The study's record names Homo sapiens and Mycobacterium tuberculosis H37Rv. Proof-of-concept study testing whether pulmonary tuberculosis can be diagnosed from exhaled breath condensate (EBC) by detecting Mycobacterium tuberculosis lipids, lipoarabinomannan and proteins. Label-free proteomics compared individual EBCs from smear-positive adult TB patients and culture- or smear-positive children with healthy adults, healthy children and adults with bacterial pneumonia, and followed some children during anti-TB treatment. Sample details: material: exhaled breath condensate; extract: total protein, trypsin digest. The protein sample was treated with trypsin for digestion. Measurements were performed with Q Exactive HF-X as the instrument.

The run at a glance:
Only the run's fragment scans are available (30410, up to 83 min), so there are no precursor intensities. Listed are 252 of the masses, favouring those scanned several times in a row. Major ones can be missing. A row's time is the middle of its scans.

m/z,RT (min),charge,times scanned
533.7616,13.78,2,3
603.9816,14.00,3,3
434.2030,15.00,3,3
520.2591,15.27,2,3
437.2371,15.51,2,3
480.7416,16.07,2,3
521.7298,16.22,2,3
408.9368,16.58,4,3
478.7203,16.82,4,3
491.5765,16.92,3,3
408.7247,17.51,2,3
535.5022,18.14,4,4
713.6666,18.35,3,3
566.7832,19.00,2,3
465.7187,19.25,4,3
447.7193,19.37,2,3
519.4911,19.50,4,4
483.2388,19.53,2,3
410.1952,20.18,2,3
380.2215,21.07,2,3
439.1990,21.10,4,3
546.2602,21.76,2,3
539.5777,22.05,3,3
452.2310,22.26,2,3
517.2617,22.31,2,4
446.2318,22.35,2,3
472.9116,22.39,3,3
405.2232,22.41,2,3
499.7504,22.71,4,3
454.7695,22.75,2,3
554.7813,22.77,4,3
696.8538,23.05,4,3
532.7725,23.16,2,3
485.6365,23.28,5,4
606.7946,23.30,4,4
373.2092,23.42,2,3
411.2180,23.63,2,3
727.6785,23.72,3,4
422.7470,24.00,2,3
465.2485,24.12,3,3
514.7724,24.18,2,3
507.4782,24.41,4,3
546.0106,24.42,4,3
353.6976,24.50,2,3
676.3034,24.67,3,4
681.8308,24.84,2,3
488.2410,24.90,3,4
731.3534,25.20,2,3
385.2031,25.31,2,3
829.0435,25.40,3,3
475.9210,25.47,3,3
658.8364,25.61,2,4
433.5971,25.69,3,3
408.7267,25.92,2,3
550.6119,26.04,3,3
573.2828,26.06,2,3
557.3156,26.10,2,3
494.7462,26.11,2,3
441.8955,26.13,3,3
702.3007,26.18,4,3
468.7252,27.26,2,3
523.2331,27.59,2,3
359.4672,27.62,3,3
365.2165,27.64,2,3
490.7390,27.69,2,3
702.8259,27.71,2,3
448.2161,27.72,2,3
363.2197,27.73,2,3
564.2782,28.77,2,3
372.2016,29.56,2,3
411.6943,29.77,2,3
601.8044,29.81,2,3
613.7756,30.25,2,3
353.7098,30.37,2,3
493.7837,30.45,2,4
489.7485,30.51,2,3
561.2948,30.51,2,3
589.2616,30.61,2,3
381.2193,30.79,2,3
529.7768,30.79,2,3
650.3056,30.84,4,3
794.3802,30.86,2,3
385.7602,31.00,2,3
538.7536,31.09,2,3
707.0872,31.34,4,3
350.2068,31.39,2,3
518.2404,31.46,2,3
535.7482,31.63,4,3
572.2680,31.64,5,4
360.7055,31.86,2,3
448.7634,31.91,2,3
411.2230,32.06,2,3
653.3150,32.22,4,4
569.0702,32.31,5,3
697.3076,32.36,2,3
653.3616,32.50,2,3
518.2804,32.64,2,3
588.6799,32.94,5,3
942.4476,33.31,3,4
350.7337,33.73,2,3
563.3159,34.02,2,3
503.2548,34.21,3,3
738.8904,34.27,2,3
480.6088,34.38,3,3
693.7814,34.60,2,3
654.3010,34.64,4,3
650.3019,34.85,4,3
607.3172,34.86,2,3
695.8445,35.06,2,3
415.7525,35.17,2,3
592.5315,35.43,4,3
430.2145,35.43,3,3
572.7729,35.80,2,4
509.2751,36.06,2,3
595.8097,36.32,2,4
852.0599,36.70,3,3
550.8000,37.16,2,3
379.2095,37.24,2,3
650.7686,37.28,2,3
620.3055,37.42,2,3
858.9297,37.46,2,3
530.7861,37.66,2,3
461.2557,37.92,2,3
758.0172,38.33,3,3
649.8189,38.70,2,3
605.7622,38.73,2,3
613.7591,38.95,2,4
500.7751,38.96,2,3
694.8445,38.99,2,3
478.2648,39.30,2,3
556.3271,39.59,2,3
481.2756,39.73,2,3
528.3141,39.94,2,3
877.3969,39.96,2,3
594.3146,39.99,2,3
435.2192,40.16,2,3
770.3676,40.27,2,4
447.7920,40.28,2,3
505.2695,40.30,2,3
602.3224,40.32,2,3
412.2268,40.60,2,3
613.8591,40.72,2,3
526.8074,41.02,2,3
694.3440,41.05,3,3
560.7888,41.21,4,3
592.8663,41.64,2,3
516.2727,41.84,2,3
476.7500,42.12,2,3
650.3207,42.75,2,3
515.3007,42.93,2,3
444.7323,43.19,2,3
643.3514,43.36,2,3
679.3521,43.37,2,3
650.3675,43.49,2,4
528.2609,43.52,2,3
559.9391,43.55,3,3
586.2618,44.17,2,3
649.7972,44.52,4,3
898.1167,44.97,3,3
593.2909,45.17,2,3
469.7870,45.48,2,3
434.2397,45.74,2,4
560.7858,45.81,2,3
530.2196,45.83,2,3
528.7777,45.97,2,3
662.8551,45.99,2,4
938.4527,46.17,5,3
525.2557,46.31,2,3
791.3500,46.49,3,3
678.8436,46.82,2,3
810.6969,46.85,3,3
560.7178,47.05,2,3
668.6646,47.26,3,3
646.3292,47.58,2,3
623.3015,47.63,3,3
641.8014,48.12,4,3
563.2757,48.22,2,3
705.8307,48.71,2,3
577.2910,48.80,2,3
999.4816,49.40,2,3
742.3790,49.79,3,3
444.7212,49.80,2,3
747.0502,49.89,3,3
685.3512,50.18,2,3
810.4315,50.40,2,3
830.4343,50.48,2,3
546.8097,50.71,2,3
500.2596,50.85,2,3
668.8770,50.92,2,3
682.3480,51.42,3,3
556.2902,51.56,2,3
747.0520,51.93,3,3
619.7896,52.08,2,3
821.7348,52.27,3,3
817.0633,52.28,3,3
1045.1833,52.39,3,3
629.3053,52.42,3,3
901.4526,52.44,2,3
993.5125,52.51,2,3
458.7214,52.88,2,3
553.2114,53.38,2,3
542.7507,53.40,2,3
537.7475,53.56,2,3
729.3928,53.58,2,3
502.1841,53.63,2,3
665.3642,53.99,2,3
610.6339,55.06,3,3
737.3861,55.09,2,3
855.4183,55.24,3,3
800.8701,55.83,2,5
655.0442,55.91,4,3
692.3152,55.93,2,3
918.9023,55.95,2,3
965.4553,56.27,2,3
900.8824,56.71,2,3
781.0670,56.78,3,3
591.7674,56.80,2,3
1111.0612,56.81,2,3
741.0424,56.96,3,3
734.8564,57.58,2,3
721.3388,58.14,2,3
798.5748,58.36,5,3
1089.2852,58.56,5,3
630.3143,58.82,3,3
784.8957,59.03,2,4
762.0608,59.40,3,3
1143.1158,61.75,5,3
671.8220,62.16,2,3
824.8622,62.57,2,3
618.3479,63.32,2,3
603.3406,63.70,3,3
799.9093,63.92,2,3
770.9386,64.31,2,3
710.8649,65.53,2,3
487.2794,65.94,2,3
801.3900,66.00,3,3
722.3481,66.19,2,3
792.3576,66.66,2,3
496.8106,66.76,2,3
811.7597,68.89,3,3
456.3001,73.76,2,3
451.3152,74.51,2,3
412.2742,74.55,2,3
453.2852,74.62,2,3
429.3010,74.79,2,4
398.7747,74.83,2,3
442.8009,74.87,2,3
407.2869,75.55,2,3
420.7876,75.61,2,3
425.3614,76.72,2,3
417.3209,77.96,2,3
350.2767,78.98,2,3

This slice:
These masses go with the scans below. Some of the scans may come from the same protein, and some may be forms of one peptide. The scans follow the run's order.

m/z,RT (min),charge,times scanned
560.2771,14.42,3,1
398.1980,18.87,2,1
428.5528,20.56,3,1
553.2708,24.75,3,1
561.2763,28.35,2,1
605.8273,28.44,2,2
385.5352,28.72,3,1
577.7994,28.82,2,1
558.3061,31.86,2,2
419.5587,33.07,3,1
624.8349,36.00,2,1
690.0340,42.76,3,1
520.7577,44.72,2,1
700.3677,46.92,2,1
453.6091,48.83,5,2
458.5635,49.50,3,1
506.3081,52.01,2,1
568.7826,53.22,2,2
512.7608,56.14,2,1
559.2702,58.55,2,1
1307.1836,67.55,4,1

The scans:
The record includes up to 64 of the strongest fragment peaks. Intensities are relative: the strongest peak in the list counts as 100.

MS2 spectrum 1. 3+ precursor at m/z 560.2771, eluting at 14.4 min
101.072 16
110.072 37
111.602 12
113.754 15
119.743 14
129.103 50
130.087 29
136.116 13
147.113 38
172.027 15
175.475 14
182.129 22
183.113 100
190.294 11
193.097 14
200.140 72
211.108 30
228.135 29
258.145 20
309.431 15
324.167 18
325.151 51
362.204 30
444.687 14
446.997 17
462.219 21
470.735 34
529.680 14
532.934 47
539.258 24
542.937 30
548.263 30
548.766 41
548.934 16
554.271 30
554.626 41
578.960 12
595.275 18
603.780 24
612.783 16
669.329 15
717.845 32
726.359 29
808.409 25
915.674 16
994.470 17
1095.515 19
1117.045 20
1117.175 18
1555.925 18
Matched peaks: {"147.113": "y1", "362.204": "y3", "808.409": "y7", "994.470": "y9", "1095.515": "y10", "548.263": "y10++", "612.783": "y11++", "669.329": "y12++", "228.135": "b2", "129.103": "y1-H2O", "130.087": "y1-NH3", "258.145": "y2-NH3", "539.258": "y10-H2O++", "603.780": "y11-H2O++", "211.108": "b2-NH3", "324.167": "b3-H2O", "325.151": "b3-NH3", "101.072": "a1", "200.140": "a2", "554.271": "precursor-H2O+++", "110.072": "imm H"}
Match: QVNLETGEHTAHSQK
How sure: 0.99
Lower-ranked matches: nothing close

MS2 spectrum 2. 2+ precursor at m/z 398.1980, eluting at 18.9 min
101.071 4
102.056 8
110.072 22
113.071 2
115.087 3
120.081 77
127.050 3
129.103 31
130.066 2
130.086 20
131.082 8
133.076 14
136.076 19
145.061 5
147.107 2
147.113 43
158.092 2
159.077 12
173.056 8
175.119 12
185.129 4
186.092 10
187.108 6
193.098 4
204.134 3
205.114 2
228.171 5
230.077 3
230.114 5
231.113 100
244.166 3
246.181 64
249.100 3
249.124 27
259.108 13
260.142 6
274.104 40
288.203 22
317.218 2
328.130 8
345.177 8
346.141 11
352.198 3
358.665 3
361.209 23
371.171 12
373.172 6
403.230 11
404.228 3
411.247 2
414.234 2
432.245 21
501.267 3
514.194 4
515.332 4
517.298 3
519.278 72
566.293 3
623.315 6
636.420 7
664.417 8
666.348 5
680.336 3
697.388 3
Matched peaks: {"147.113": "y1", "246.181": "y2", "361.209": "y3", "432.245": "y4", "519.278": "y5", "260.142": "y5++", "666.348": "y6", "129.103": "y1-H2O", "130.086": "y1-NH3", "228.171": "y2-H2O", "414.234": "y4-H2O", "501.267": "y5-H2O", "259.108": "b2-H2O", "346.141": "b3-H2O", "102.056": "a1", "249.124": "a2", "131.082": "internal SA-CO", "159.077": "internal SA", "274.104": "internal SAD", "373.172": "internal SADV", "120.081": "imm F"}
Match: EFSADVK
How sure: 0.99
Lower-ranked matches: nothing close

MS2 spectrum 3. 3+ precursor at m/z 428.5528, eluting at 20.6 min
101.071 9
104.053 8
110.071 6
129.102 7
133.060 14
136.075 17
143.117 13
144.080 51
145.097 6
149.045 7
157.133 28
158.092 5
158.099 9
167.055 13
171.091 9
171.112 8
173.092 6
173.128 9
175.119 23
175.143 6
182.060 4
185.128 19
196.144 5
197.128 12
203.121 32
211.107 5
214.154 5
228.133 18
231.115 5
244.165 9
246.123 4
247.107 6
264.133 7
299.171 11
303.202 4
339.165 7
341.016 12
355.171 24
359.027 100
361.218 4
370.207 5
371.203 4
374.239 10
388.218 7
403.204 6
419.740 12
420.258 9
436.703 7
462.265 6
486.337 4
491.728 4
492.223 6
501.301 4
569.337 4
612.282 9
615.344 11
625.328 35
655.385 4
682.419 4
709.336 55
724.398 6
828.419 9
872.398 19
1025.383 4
Matched peaks: {"175.119": "y1", "612.282": "y5", "709.336": "y6", "355.171": "y6++", "872.398": "y7", "436.703": "y7++", "185.128": "b2", "158.092": "y1-NH3", "491.728": "y8-H2O++", "492.223": "y8-NH3++", "157.133": "a2", "299.171": "internal AVQ", "101.071": "imm Q", "110.071": "imm H", "136.075": "imm Y"}
Match: IAVQYPGQHDR
How sure: 0.99
Lower-ranked matches: nothing close
Probable co-eluting peptide: RVDVVLR [z=2] - b3 371.203, y4 486.337, b5 569.337, b6 682.419

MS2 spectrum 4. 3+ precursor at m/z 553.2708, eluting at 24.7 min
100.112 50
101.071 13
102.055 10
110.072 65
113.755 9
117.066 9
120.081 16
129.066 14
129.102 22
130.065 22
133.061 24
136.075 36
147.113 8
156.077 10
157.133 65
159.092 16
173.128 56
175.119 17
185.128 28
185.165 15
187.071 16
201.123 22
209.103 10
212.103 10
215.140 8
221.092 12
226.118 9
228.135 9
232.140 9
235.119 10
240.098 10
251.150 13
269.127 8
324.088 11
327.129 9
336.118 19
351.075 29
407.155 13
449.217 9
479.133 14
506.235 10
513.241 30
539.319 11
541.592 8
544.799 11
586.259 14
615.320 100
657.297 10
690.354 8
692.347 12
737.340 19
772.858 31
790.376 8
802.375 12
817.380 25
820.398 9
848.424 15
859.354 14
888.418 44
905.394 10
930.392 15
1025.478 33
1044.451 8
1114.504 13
Matched peaks: {"175.119": "y1", "232.140": "y2", "615.320": "y6", "817.380": "y8", "888.418": "y9", "1025.478": "y10", "513.241": "y10++", "737.340": "y14++", "772.858": "y15++", "185.128": "b2", "157.133": "a2", "129.066": "internal AG", "209.103": "internal HA", "221.092": "internal GY", "226.118": "internal PQ", "251.150": "internal IH", "336.118": "internal GYD", "407.155": "internal AGYD", "101.071": "imm Q", "110.072": "imm H", "136.075": "imm Y"}
Match: LAGYDIHASDPQSAGR
How sure: 0.99
Lower-ranked matches: nothing close

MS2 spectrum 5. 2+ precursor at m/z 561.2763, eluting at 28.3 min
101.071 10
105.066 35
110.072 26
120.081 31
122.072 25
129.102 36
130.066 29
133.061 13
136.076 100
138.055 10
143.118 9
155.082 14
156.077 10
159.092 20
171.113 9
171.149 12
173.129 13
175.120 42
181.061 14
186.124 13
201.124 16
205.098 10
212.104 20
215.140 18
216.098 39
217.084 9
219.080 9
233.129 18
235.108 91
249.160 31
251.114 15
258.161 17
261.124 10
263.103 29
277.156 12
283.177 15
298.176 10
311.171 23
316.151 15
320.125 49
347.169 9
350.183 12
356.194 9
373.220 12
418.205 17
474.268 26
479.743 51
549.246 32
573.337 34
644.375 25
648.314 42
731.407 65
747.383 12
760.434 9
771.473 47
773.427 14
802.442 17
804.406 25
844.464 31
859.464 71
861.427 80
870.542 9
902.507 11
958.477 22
Matched peaks: {"175.120": "y1", "347.169": "y3", "418.205": "y4", "549.246": "y5", "648.314": "y6", "747.383": "y7", "804.406": "y8", "861.427": "y9", "958.477": "y10", "479.743": "y10++", "261.124": "b2", "316.151": "y6-NH3++", "233.129": "a2", "212.104": "internal PGG", "311.171": "internal PGGV", "136.076": "imm Y"}
Match: YPGGVVMAGDR
How sure: 0.99
Lower-ranked matches: nothing close

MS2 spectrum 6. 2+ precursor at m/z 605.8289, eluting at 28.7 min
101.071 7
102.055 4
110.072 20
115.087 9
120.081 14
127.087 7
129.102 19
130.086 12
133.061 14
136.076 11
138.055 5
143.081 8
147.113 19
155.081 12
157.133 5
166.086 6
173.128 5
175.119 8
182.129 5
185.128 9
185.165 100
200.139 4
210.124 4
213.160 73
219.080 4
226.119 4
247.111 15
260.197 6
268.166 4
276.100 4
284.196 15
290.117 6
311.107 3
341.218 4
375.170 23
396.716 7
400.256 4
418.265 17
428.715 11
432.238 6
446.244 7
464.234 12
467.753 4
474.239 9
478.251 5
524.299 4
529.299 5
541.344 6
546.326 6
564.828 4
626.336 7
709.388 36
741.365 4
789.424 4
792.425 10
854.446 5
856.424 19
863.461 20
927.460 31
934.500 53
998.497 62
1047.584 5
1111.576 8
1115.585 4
Matched peaks: {"147.113": "y1", "260.197": "y2", "418.265": "y4", "546.326": "y5", "709.388": "y6", "856.424": "y7", "428.715": "y7++", "927.460": "y8", "464.234": "y8++", "998.497": "y9", "1111.576": "y10", "213.160": "b2", "284.196": "b3", "129.102": "y1-H2O", "130.086": "y1-NH3", "400.256": "y4-H2O", "529.299": "y5-NH3", "792.425": "y7-CH4SO", "396.716": "y7-CH4SO++", "863.461": "y8-CH4SO", "432.238": "y8-CH4SO++", "934.500": "y9-CH4SO", "1047.584": "y10-CH4SO", "185.165": "a2", "115.087": "internal AA-CO", "143.081": "internal AA", "157.133": "internal LA-CO", "185.128": "internal LA", "219.080": "internal AM[+15.9949]", "290.117": "internal AAM[+15.9949]", "311.107": "internal M[+15.9949]Y", "101.071": "imm Q", "136.076": "imm Y"}
Match: VLAAM[+15.9949]YQGTIK
How sure: 0.99
Lower-ranked matches: nothing close

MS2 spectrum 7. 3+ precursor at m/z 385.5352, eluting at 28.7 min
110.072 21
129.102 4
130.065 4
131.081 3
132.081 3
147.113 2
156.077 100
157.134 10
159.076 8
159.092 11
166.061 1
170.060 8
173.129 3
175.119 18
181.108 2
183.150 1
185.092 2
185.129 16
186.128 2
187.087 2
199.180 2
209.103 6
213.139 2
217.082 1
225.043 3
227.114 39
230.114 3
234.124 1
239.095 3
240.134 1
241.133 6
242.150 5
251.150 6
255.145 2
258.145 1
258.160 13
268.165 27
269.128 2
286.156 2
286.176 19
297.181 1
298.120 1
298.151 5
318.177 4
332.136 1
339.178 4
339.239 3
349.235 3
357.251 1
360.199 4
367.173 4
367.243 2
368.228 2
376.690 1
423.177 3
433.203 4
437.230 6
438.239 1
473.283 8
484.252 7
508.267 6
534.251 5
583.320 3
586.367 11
Matched peaks: {"147.113": "y1", "131.081": "y2++", "318.177": "y3", "433.203": "y4", "534.251": "y5", "251.150": "b2", "437.230": "b3", "508.267": "b4", "129.102": "y1-H2O", "110.072": "imm H", "159.092": "imm W"}
Match: LHWAITDGNK
How sure: 0.90
Lower-ranked matches: nothing close

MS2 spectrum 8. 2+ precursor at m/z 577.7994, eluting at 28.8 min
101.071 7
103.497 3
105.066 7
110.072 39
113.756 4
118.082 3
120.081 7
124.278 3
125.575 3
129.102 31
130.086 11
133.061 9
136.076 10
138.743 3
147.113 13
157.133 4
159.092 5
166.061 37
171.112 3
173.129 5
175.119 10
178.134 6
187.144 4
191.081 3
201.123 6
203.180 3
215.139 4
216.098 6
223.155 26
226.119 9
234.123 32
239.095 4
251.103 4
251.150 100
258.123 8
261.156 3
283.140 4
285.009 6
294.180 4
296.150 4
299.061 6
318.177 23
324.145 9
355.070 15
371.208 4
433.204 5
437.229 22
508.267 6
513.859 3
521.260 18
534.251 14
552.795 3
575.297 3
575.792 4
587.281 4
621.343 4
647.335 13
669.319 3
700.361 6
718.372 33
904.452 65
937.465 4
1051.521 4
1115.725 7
The same neutral mass as scan 7, in a different charge state and at about the same time. Shared peaks include that scan's b2, b3, b4, y1, y3, y4 and y5.
Matched peaks: {"147.113": "y1", "261.156": "y2", "318.177": "y3", "433.204": "y4", "534.251": "y5", "647.335": "y6", "718.372": "y7", "904.452": "y8", "521.260": "y9++", "251.150": "b2", "437.229": "b3", "508.267": "b4", "129.102": "y1-H2O", "130.086": "y1-NH3", "700.361": "y7-H2O", "223.155": "a2", "187.144": "internal IT-CO", "215.139": "internal IT", "258.123": "internal WA", "296.150": "internal HW-CO", "324.145": "internal HW", "371.208": "internal WAI", "110.072": "imm H", "159.092": "imm W"}
Match: LHWAITDGNK
How sure: 0.99
Lower-ranked matches: nothing close

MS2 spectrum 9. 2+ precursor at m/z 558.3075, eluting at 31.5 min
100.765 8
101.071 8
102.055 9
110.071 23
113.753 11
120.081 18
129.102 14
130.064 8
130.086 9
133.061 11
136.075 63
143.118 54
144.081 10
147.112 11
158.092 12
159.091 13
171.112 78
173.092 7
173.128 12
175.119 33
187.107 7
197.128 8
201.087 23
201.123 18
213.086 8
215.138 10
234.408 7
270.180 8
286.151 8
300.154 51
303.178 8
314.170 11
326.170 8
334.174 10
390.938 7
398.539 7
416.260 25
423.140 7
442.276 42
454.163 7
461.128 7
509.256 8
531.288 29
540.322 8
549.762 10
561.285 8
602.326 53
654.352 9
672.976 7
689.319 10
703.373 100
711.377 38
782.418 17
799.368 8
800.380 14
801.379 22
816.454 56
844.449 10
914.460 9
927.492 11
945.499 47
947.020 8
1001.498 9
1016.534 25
Matched peaks: {"175.119": "y1", "303.178": "y2", "416.260": "y3", "531.288": "y4", "602.326": "y5", "703.373": "y6", "816.454": "y7", "945.499": "y8", "1016.534": "y9", "171.112": "b2", "300.154": "b3", "158.092": "y1-NH3", "286.151": "y2-NH3", "927.492": "y8-H2O", "143.118": "a2", "173.092": "internal TA", "197.128": "internal LT-H2O", "201.087": "internal AE", "215.138": "internal LT", "314.170": "internal AEL", "101.071": "imm Q", "102.055": "imm E"}
Match: VAELTADLQR
How sure: 0.99
Lower-ranked matches: nothing close

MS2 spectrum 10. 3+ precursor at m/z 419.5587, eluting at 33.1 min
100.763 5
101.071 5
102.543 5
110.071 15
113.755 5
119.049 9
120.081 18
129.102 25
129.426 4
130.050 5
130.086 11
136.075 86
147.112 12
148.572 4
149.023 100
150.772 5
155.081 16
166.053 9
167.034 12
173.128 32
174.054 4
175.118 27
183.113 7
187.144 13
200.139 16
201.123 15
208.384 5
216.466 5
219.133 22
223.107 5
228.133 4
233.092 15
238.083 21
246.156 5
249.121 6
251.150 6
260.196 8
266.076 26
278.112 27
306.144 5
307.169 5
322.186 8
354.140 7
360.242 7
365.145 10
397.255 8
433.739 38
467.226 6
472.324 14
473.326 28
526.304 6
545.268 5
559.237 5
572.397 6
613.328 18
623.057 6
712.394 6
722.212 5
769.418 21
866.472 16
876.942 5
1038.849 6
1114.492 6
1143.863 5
Matched peaks: {"147.112": "y1", "260.196": "y2", "397.255": "y3", "526.304": "y4", "613.328": "y5", "307.169": "y5++", "712.394": "y6", "769.418": "y7", "866.472": "y8", "433.739": "y8++", "278.112": "b2", "545.268": "b5", "129.102": "y1-H2O", "130.086": "y1-NH3", "354.140": "internal SEH", "467.226": "internal SEHL", "110.071": "imm H", "136.075": "imm Y"}
Match: YNLPGVSEHLK
How sure: 0.99
Lower-ranked matches: nothing close

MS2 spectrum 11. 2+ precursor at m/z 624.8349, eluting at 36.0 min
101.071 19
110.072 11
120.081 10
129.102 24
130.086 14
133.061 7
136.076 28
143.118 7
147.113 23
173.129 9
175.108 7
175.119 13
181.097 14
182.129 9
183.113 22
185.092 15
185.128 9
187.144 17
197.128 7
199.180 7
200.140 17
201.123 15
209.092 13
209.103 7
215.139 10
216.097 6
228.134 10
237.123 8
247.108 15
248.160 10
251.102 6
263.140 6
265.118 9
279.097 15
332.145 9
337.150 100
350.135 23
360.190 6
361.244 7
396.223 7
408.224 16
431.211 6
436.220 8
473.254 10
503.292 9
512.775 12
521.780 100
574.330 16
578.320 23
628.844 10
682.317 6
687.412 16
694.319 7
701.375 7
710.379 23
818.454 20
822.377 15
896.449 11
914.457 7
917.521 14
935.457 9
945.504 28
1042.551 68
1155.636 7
Matched peaks: {"175.119": "y1", "503.292": "y5", "574.330": "y6", "687.412": "y7", "818.454": "y8", "917.521": "y9", "332.145": "b3", "431.211": "b4", "185.092": "b2-H2O", "175.108": "a2"}
Match: TTEVMLAGATVR
How sure: 0.90
Lower-ranked matches: nothing close
Probable co-eluting peptide: EPQVYTLPPSRDELTK [z=3] - y1 147.113, y2 248.160, y3 361.244, y8 945.504, y9 1042.551, y10 1155.636

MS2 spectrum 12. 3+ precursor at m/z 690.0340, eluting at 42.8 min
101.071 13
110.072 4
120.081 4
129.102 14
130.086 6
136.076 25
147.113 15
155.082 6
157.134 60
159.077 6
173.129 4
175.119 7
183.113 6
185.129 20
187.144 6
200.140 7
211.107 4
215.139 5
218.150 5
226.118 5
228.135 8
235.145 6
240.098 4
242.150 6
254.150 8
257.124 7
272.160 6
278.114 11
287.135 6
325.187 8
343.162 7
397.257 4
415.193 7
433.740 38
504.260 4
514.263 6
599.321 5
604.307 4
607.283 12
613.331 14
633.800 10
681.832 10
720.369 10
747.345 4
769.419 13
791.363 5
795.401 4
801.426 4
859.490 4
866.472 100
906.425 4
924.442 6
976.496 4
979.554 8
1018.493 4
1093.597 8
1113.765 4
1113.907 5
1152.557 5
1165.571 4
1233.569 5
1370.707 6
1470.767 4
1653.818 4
Relative to scan 10, the neutral mass is about 811.43 Da heavier. Recurring here: that scan's y1, y3, y5, y7, y8 and y8++.
Matched peaks: {"147.113": "y1", "397.257": "y3", "613.331": "y5", "769.419": "y7", "866.472": "y8", "433.740": "y8++", "979.554": "y9", "1093.597": "y10", "1370.707": "y12", "185.129": "b2", "272.160": "b3", "599.321": "b6", "129.102": "y1-H2O", "130.086": "y1-NH3", "254.150": "b3-H2O", "325.187": "b4-H2O", "795.401": "b8-NH3", "1653.818": "b16-H2O", "157.134": "a2", "155.082": "internal PG", "159.077": "internal SA", "200.140": "internal QV-CO", "228.135": "internal QV", "257.124": "internal QQ", "278.114": "internal NY", "287.135": "internal SAQ", "415.193": "internal SAQQ", "607.283": "internal PGVSEH", "101.071": "imm Q", "110.072": "imm H", "136.076": "imm Y"}
Match: AISAQQVNYNLPGVSEHLK
How sure: 0.99
Lower-ranked matches: nothing close

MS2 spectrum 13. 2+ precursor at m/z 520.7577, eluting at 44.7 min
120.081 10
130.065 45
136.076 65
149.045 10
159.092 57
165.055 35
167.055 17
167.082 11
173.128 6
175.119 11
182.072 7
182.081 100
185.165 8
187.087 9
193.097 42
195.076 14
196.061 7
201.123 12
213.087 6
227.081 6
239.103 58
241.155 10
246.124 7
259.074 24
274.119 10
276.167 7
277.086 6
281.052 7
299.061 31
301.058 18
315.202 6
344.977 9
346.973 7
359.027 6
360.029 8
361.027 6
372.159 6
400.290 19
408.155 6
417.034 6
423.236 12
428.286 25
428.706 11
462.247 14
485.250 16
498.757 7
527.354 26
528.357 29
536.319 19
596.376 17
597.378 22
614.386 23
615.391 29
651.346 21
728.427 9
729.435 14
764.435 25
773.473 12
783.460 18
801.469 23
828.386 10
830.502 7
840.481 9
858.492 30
Matched peaks: {"175.119": "y1", "276.167": "y2", "423.236": "y3", "536.319": "y4", "651.346": "y5", "764.435": "y6", "277.086": "b2", "213.087": "b2-CH4SO", "259.074": "b2-H2O", "372.159": "b3-H2O", "120.081": "imm F"}
Match: EM[+15.9949]LDLFTR
How sure: 0.90
Lower-ranked matches: nothing close

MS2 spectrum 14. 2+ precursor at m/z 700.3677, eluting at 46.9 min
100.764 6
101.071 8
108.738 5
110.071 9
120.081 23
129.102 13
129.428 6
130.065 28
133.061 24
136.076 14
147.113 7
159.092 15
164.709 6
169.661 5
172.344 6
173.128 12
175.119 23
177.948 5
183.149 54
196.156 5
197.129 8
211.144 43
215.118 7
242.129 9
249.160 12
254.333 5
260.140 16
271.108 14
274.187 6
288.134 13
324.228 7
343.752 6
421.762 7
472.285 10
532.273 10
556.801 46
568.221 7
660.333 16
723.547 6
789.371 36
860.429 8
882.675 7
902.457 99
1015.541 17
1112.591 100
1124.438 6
Matched peaks: {"175.119": "y1", "274.187": "y2", "532.273": "y4", "660.333": "y5", "789.371": "y6", "902.457": "y7", "1015.541": "y8", "1112.591": "y9", "556.801": "y9++", "288.134": "b2", "260.140": "a2", "183.149": "internal PI-CO", "211.144": "internal PI", "324.228": "internal PIL", "101.071": "imm Q", "159.092": "imm W"}
Match: WTPILEQEEVR
How sure: 0.99
Lower-ranked matches: nothing close

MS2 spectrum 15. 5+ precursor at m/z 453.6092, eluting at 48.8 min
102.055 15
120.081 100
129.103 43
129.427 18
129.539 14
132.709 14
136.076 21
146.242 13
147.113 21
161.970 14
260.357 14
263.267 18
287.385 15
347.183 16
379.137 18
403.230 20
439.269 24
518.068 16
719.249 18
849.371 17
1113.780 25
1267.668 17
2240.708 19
Matched peaks: no ion series assigned
Match: no peptide assigned

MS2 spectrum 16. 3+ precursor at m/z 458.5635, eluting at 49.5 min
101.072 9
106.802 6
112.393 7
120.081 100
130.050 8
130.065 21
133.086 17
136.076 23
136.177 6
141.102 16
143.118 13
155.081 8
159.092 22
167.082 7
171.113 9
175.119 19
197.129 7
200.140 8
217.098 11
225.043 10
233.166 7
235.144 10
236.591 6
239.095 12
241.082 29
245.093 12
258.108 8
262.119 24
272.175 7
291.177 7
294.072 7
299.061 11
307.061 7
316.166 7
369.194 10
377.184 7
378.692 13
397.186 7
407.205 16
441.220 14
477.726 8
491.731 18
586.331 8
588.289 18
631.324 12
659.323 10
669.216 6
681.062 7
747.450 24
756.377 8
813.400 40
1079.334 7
Matched peaks: {"175.119": "y1", "441.220": "y3", "588.289": "y4", "659.323": "y5", "756.377": "y6", "378.692": "y6++", "813.400": "y7", "407.205": "y7++", "262.119": "b2", "491.731": "y8-NH3++", "245.093": "b2-NH3", "155.081": "internal GP", "316.166": "internal PAF", "120.081": "imm F", "159.092": "imm W"}
Match: FNLWGPAFHER
How sure: 0.99
Lower-ranked matches: nothing close

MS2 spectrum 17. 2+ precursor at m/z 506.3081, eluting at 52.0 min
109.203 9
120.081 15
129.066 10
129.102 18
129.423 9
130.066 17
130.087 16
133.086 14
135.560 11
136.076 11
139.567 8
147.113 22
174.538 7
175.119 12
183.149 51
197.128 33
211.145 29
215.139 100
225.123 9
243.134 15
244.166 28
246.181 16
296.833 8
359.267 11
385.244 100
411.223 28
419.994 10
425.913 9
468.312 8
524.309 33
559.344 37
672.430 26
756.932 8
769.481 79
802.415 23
Matched peaks: {"147.113": "y1", "246.181": "y2", "359.267": "y3", "559.344": "y5", "672.430": "y6", "769.481": "y7", "385.244": "y7++", "243.134": "b2", "524.309": "b5", "129.102": "y1-H2O", "130.087": "y1-NH3", "225.123": "b2-H2O", "215.139": "a2", "183.149": "internal IP-CO", "211.145": "internal IP", "411.223": "internal PLAE"}
Match: EIPLAEIVK
How sure: 0.99
Lower-ranked matches: nothing close

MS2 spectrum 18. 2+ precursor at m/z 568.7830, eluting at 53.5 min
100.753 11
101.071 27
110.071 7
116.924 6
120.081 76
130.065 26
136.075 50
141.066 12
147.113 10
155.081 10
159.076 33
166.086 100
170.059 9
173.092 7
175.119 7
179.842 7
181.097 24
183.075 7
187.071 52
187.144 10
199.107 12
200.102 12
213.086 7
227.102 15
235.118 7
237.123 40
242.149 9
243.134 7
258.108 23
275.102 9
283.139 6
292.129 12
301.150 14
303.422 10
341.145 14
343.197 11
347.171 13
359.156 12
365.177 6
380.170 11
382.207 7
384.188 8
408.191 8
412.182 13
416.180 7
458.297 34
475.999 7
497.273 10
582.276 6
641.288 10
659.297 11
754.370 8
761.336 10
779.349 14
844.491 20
Matched peaks: {"166.086": "y1", "237.123": "y2", "365.177": "y3", "187.071": "b2", "258.108": "b3", "359.156": "b4", "659.297": "b7", "347.171": "y3-H2O", "341.145": "b4-H2O", "412.182": "b5-H2O", "641.288": "b7-H2O", "754.370": "b8-H2O", "159.076": "a2", "155.081": "internal AT-H2O", "173.092": "internal AT", "200.102": "internal AQ", "242.149": "internal LQ", "283.139": "internal TAQ-H2O", "301.150": "internal TAQ", "343.197": "internal QTL", "101.071": "imm Q", "120.081": "imm F"}
Match: DAATAQTLQAF
How sure: 0.99
Lower-ranked matches: nothing close

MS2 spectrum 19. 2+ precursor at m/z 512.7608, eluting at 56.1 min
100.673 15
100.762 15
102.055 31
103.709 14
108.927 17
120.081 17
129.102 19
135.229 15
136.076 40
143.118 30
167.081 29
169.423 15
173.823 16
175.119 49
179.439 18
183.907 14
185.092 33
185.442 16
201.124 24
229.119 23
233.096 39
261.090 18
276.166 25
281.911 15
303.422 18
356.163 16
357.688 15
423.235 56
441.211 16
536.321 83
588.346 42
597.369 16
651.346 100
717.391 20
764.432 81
Relative to scan 13, this peptide measures about 15.99 Da lighter. Shared peaks include that scan's y1, y2, y3, y4, y5 and y6. Shifted by that mass: that scan's b2 to 261.090.
Matched peaks: {"175.119": "y1", "276.166": "y2", "423.235": "y3", "536.321": "y4", "651.346": "y5", "764.432": "y6", "261.090": "b2", "356.163": "b3-H2O", "102.055": "a1", "233.096": "a2", "201.124": "internal LD-CO", "229.119": "internal LD", "120.081": "imm F"}
Match: EMLDLFTR
How sure: 0.99
Lower-ranked matches: nothing close

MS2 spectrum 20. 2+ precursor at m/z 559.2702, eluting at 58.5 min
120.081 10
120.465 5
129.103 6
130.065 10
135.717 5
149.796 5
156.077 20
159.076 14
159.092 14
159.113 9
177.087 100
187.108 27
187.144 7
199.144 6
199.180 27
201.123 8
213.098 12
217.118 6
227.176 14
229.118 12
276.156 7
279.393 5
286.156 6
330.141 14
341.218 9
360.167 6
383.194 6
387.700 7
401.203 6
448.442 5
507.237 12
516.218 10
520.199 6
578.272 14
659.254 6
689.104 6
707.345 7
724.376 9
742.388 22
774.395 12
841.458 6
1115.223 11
Matched peaks: {"156.077": "y1", "213.098": "y2", "360.167": "y3", "507.237": "y4", "578.272": "y5", "774.395": "y7", "387.700": "y7++", "229.118": "b2", "201.123": "a2", "383.194": "internal DPVA", "120.081": "imm F"}
Match: IDDPVAFFGH
How sure: 0.99
Lower-ranked matches: nothing close

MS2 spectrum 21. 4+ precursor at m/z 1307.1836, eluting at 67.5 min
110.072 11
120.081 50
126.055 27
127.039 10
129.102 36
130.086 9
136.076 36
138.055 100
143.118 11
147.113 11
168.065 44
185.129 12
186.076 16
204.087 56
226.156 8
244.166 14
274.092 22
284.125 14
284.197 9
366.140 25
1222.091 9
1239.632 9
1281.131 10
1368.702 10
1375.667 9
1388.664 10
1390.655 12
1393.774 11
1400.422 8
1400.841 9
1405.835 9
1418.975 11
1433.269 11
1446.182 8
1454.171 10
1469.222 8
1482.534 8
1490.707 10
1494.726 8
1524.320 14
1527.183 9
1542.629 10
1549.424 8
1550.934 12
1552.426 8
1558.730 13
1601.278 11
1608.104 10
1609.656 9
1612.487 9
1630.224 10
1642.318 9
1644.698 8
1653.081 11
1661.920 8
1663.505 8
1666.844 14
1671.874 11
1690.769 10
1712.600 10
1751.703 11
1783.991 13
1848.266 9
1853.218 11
Matched peaks: no ion series assigned
Match: unknown

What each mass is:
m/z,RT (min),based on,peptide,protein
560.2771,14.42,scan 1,QVNLETGEHTAHSQK,Probable conserved membrane protein (O06298)
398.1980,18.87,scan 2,EFSADVK,tesA
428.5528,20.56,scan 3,IAVQYPGQHDR,tesA
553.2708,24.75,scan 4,LAGYDIHASDPQSAGR,prcB
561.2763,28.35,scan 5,YPGGVVMAGDR,prcB
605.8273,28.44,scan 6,VLAAM[+15.9949]YQGTIK,pstS1
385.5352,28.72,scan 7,LHWAITDGNK,pstS1
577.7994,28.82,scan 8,LHWAITDGNK,pstS1
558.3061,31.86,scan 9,VAELTADLQR,grpE
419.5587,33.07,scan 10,YNLPGVSEHLK,pstS1
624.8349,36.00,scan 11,TTEVMLAGATVR,dnaX
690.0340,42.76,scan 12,AISAQQVNYNLPGVSEHLK,pstS1
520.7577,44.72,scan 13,EM[+15.9949]LDLFTR,tesA
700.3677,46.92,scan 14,WTPILEQEEVR,Probable conserved membrane protein (O06298)
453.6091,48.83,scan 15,not assigned,-
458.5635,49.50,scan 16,FNLWGPAFHER,pstS1
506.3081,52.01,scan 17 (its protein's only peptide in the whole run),EIPLAEIVK,rimP (rests on one peptide)
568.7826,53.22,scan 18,DAATAQTLQAF,pstS1
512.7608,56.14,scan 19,EMLDLFTR,tesA
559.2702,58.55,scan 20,IDDPVAFFGH,tesA
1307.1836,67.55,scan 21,not assigned,-

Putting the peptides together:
- Scans 1 and 14: 2 peptides of Probable conserved membrane protein (Rv0347, O06298). These scans cover residues 103-128 of its 328 residues.
- Scans 2, 3, 13, 19 and 20: 4 peptides of Thioesterase TesA (tesA, P9WQD5). These scans cover residues 50-56, 58-68, 94-103 and 150-157 of its 261 residues.
- Scans 4 and 5: 2 peptides of Proteasome subunit beta (prcB, P9WHT9). These scans cover residues 65-75 and 161-176 of its 291 residues.
- Scans 6, 7, 8, 10, 12, 16 and 18: 6 peptides of Phosphate-binding protein PstS 1 (pstS1, P9WGU1). These scans cover residues 65-75, 126-144, 149-159 and 325-345 of its 374 residues.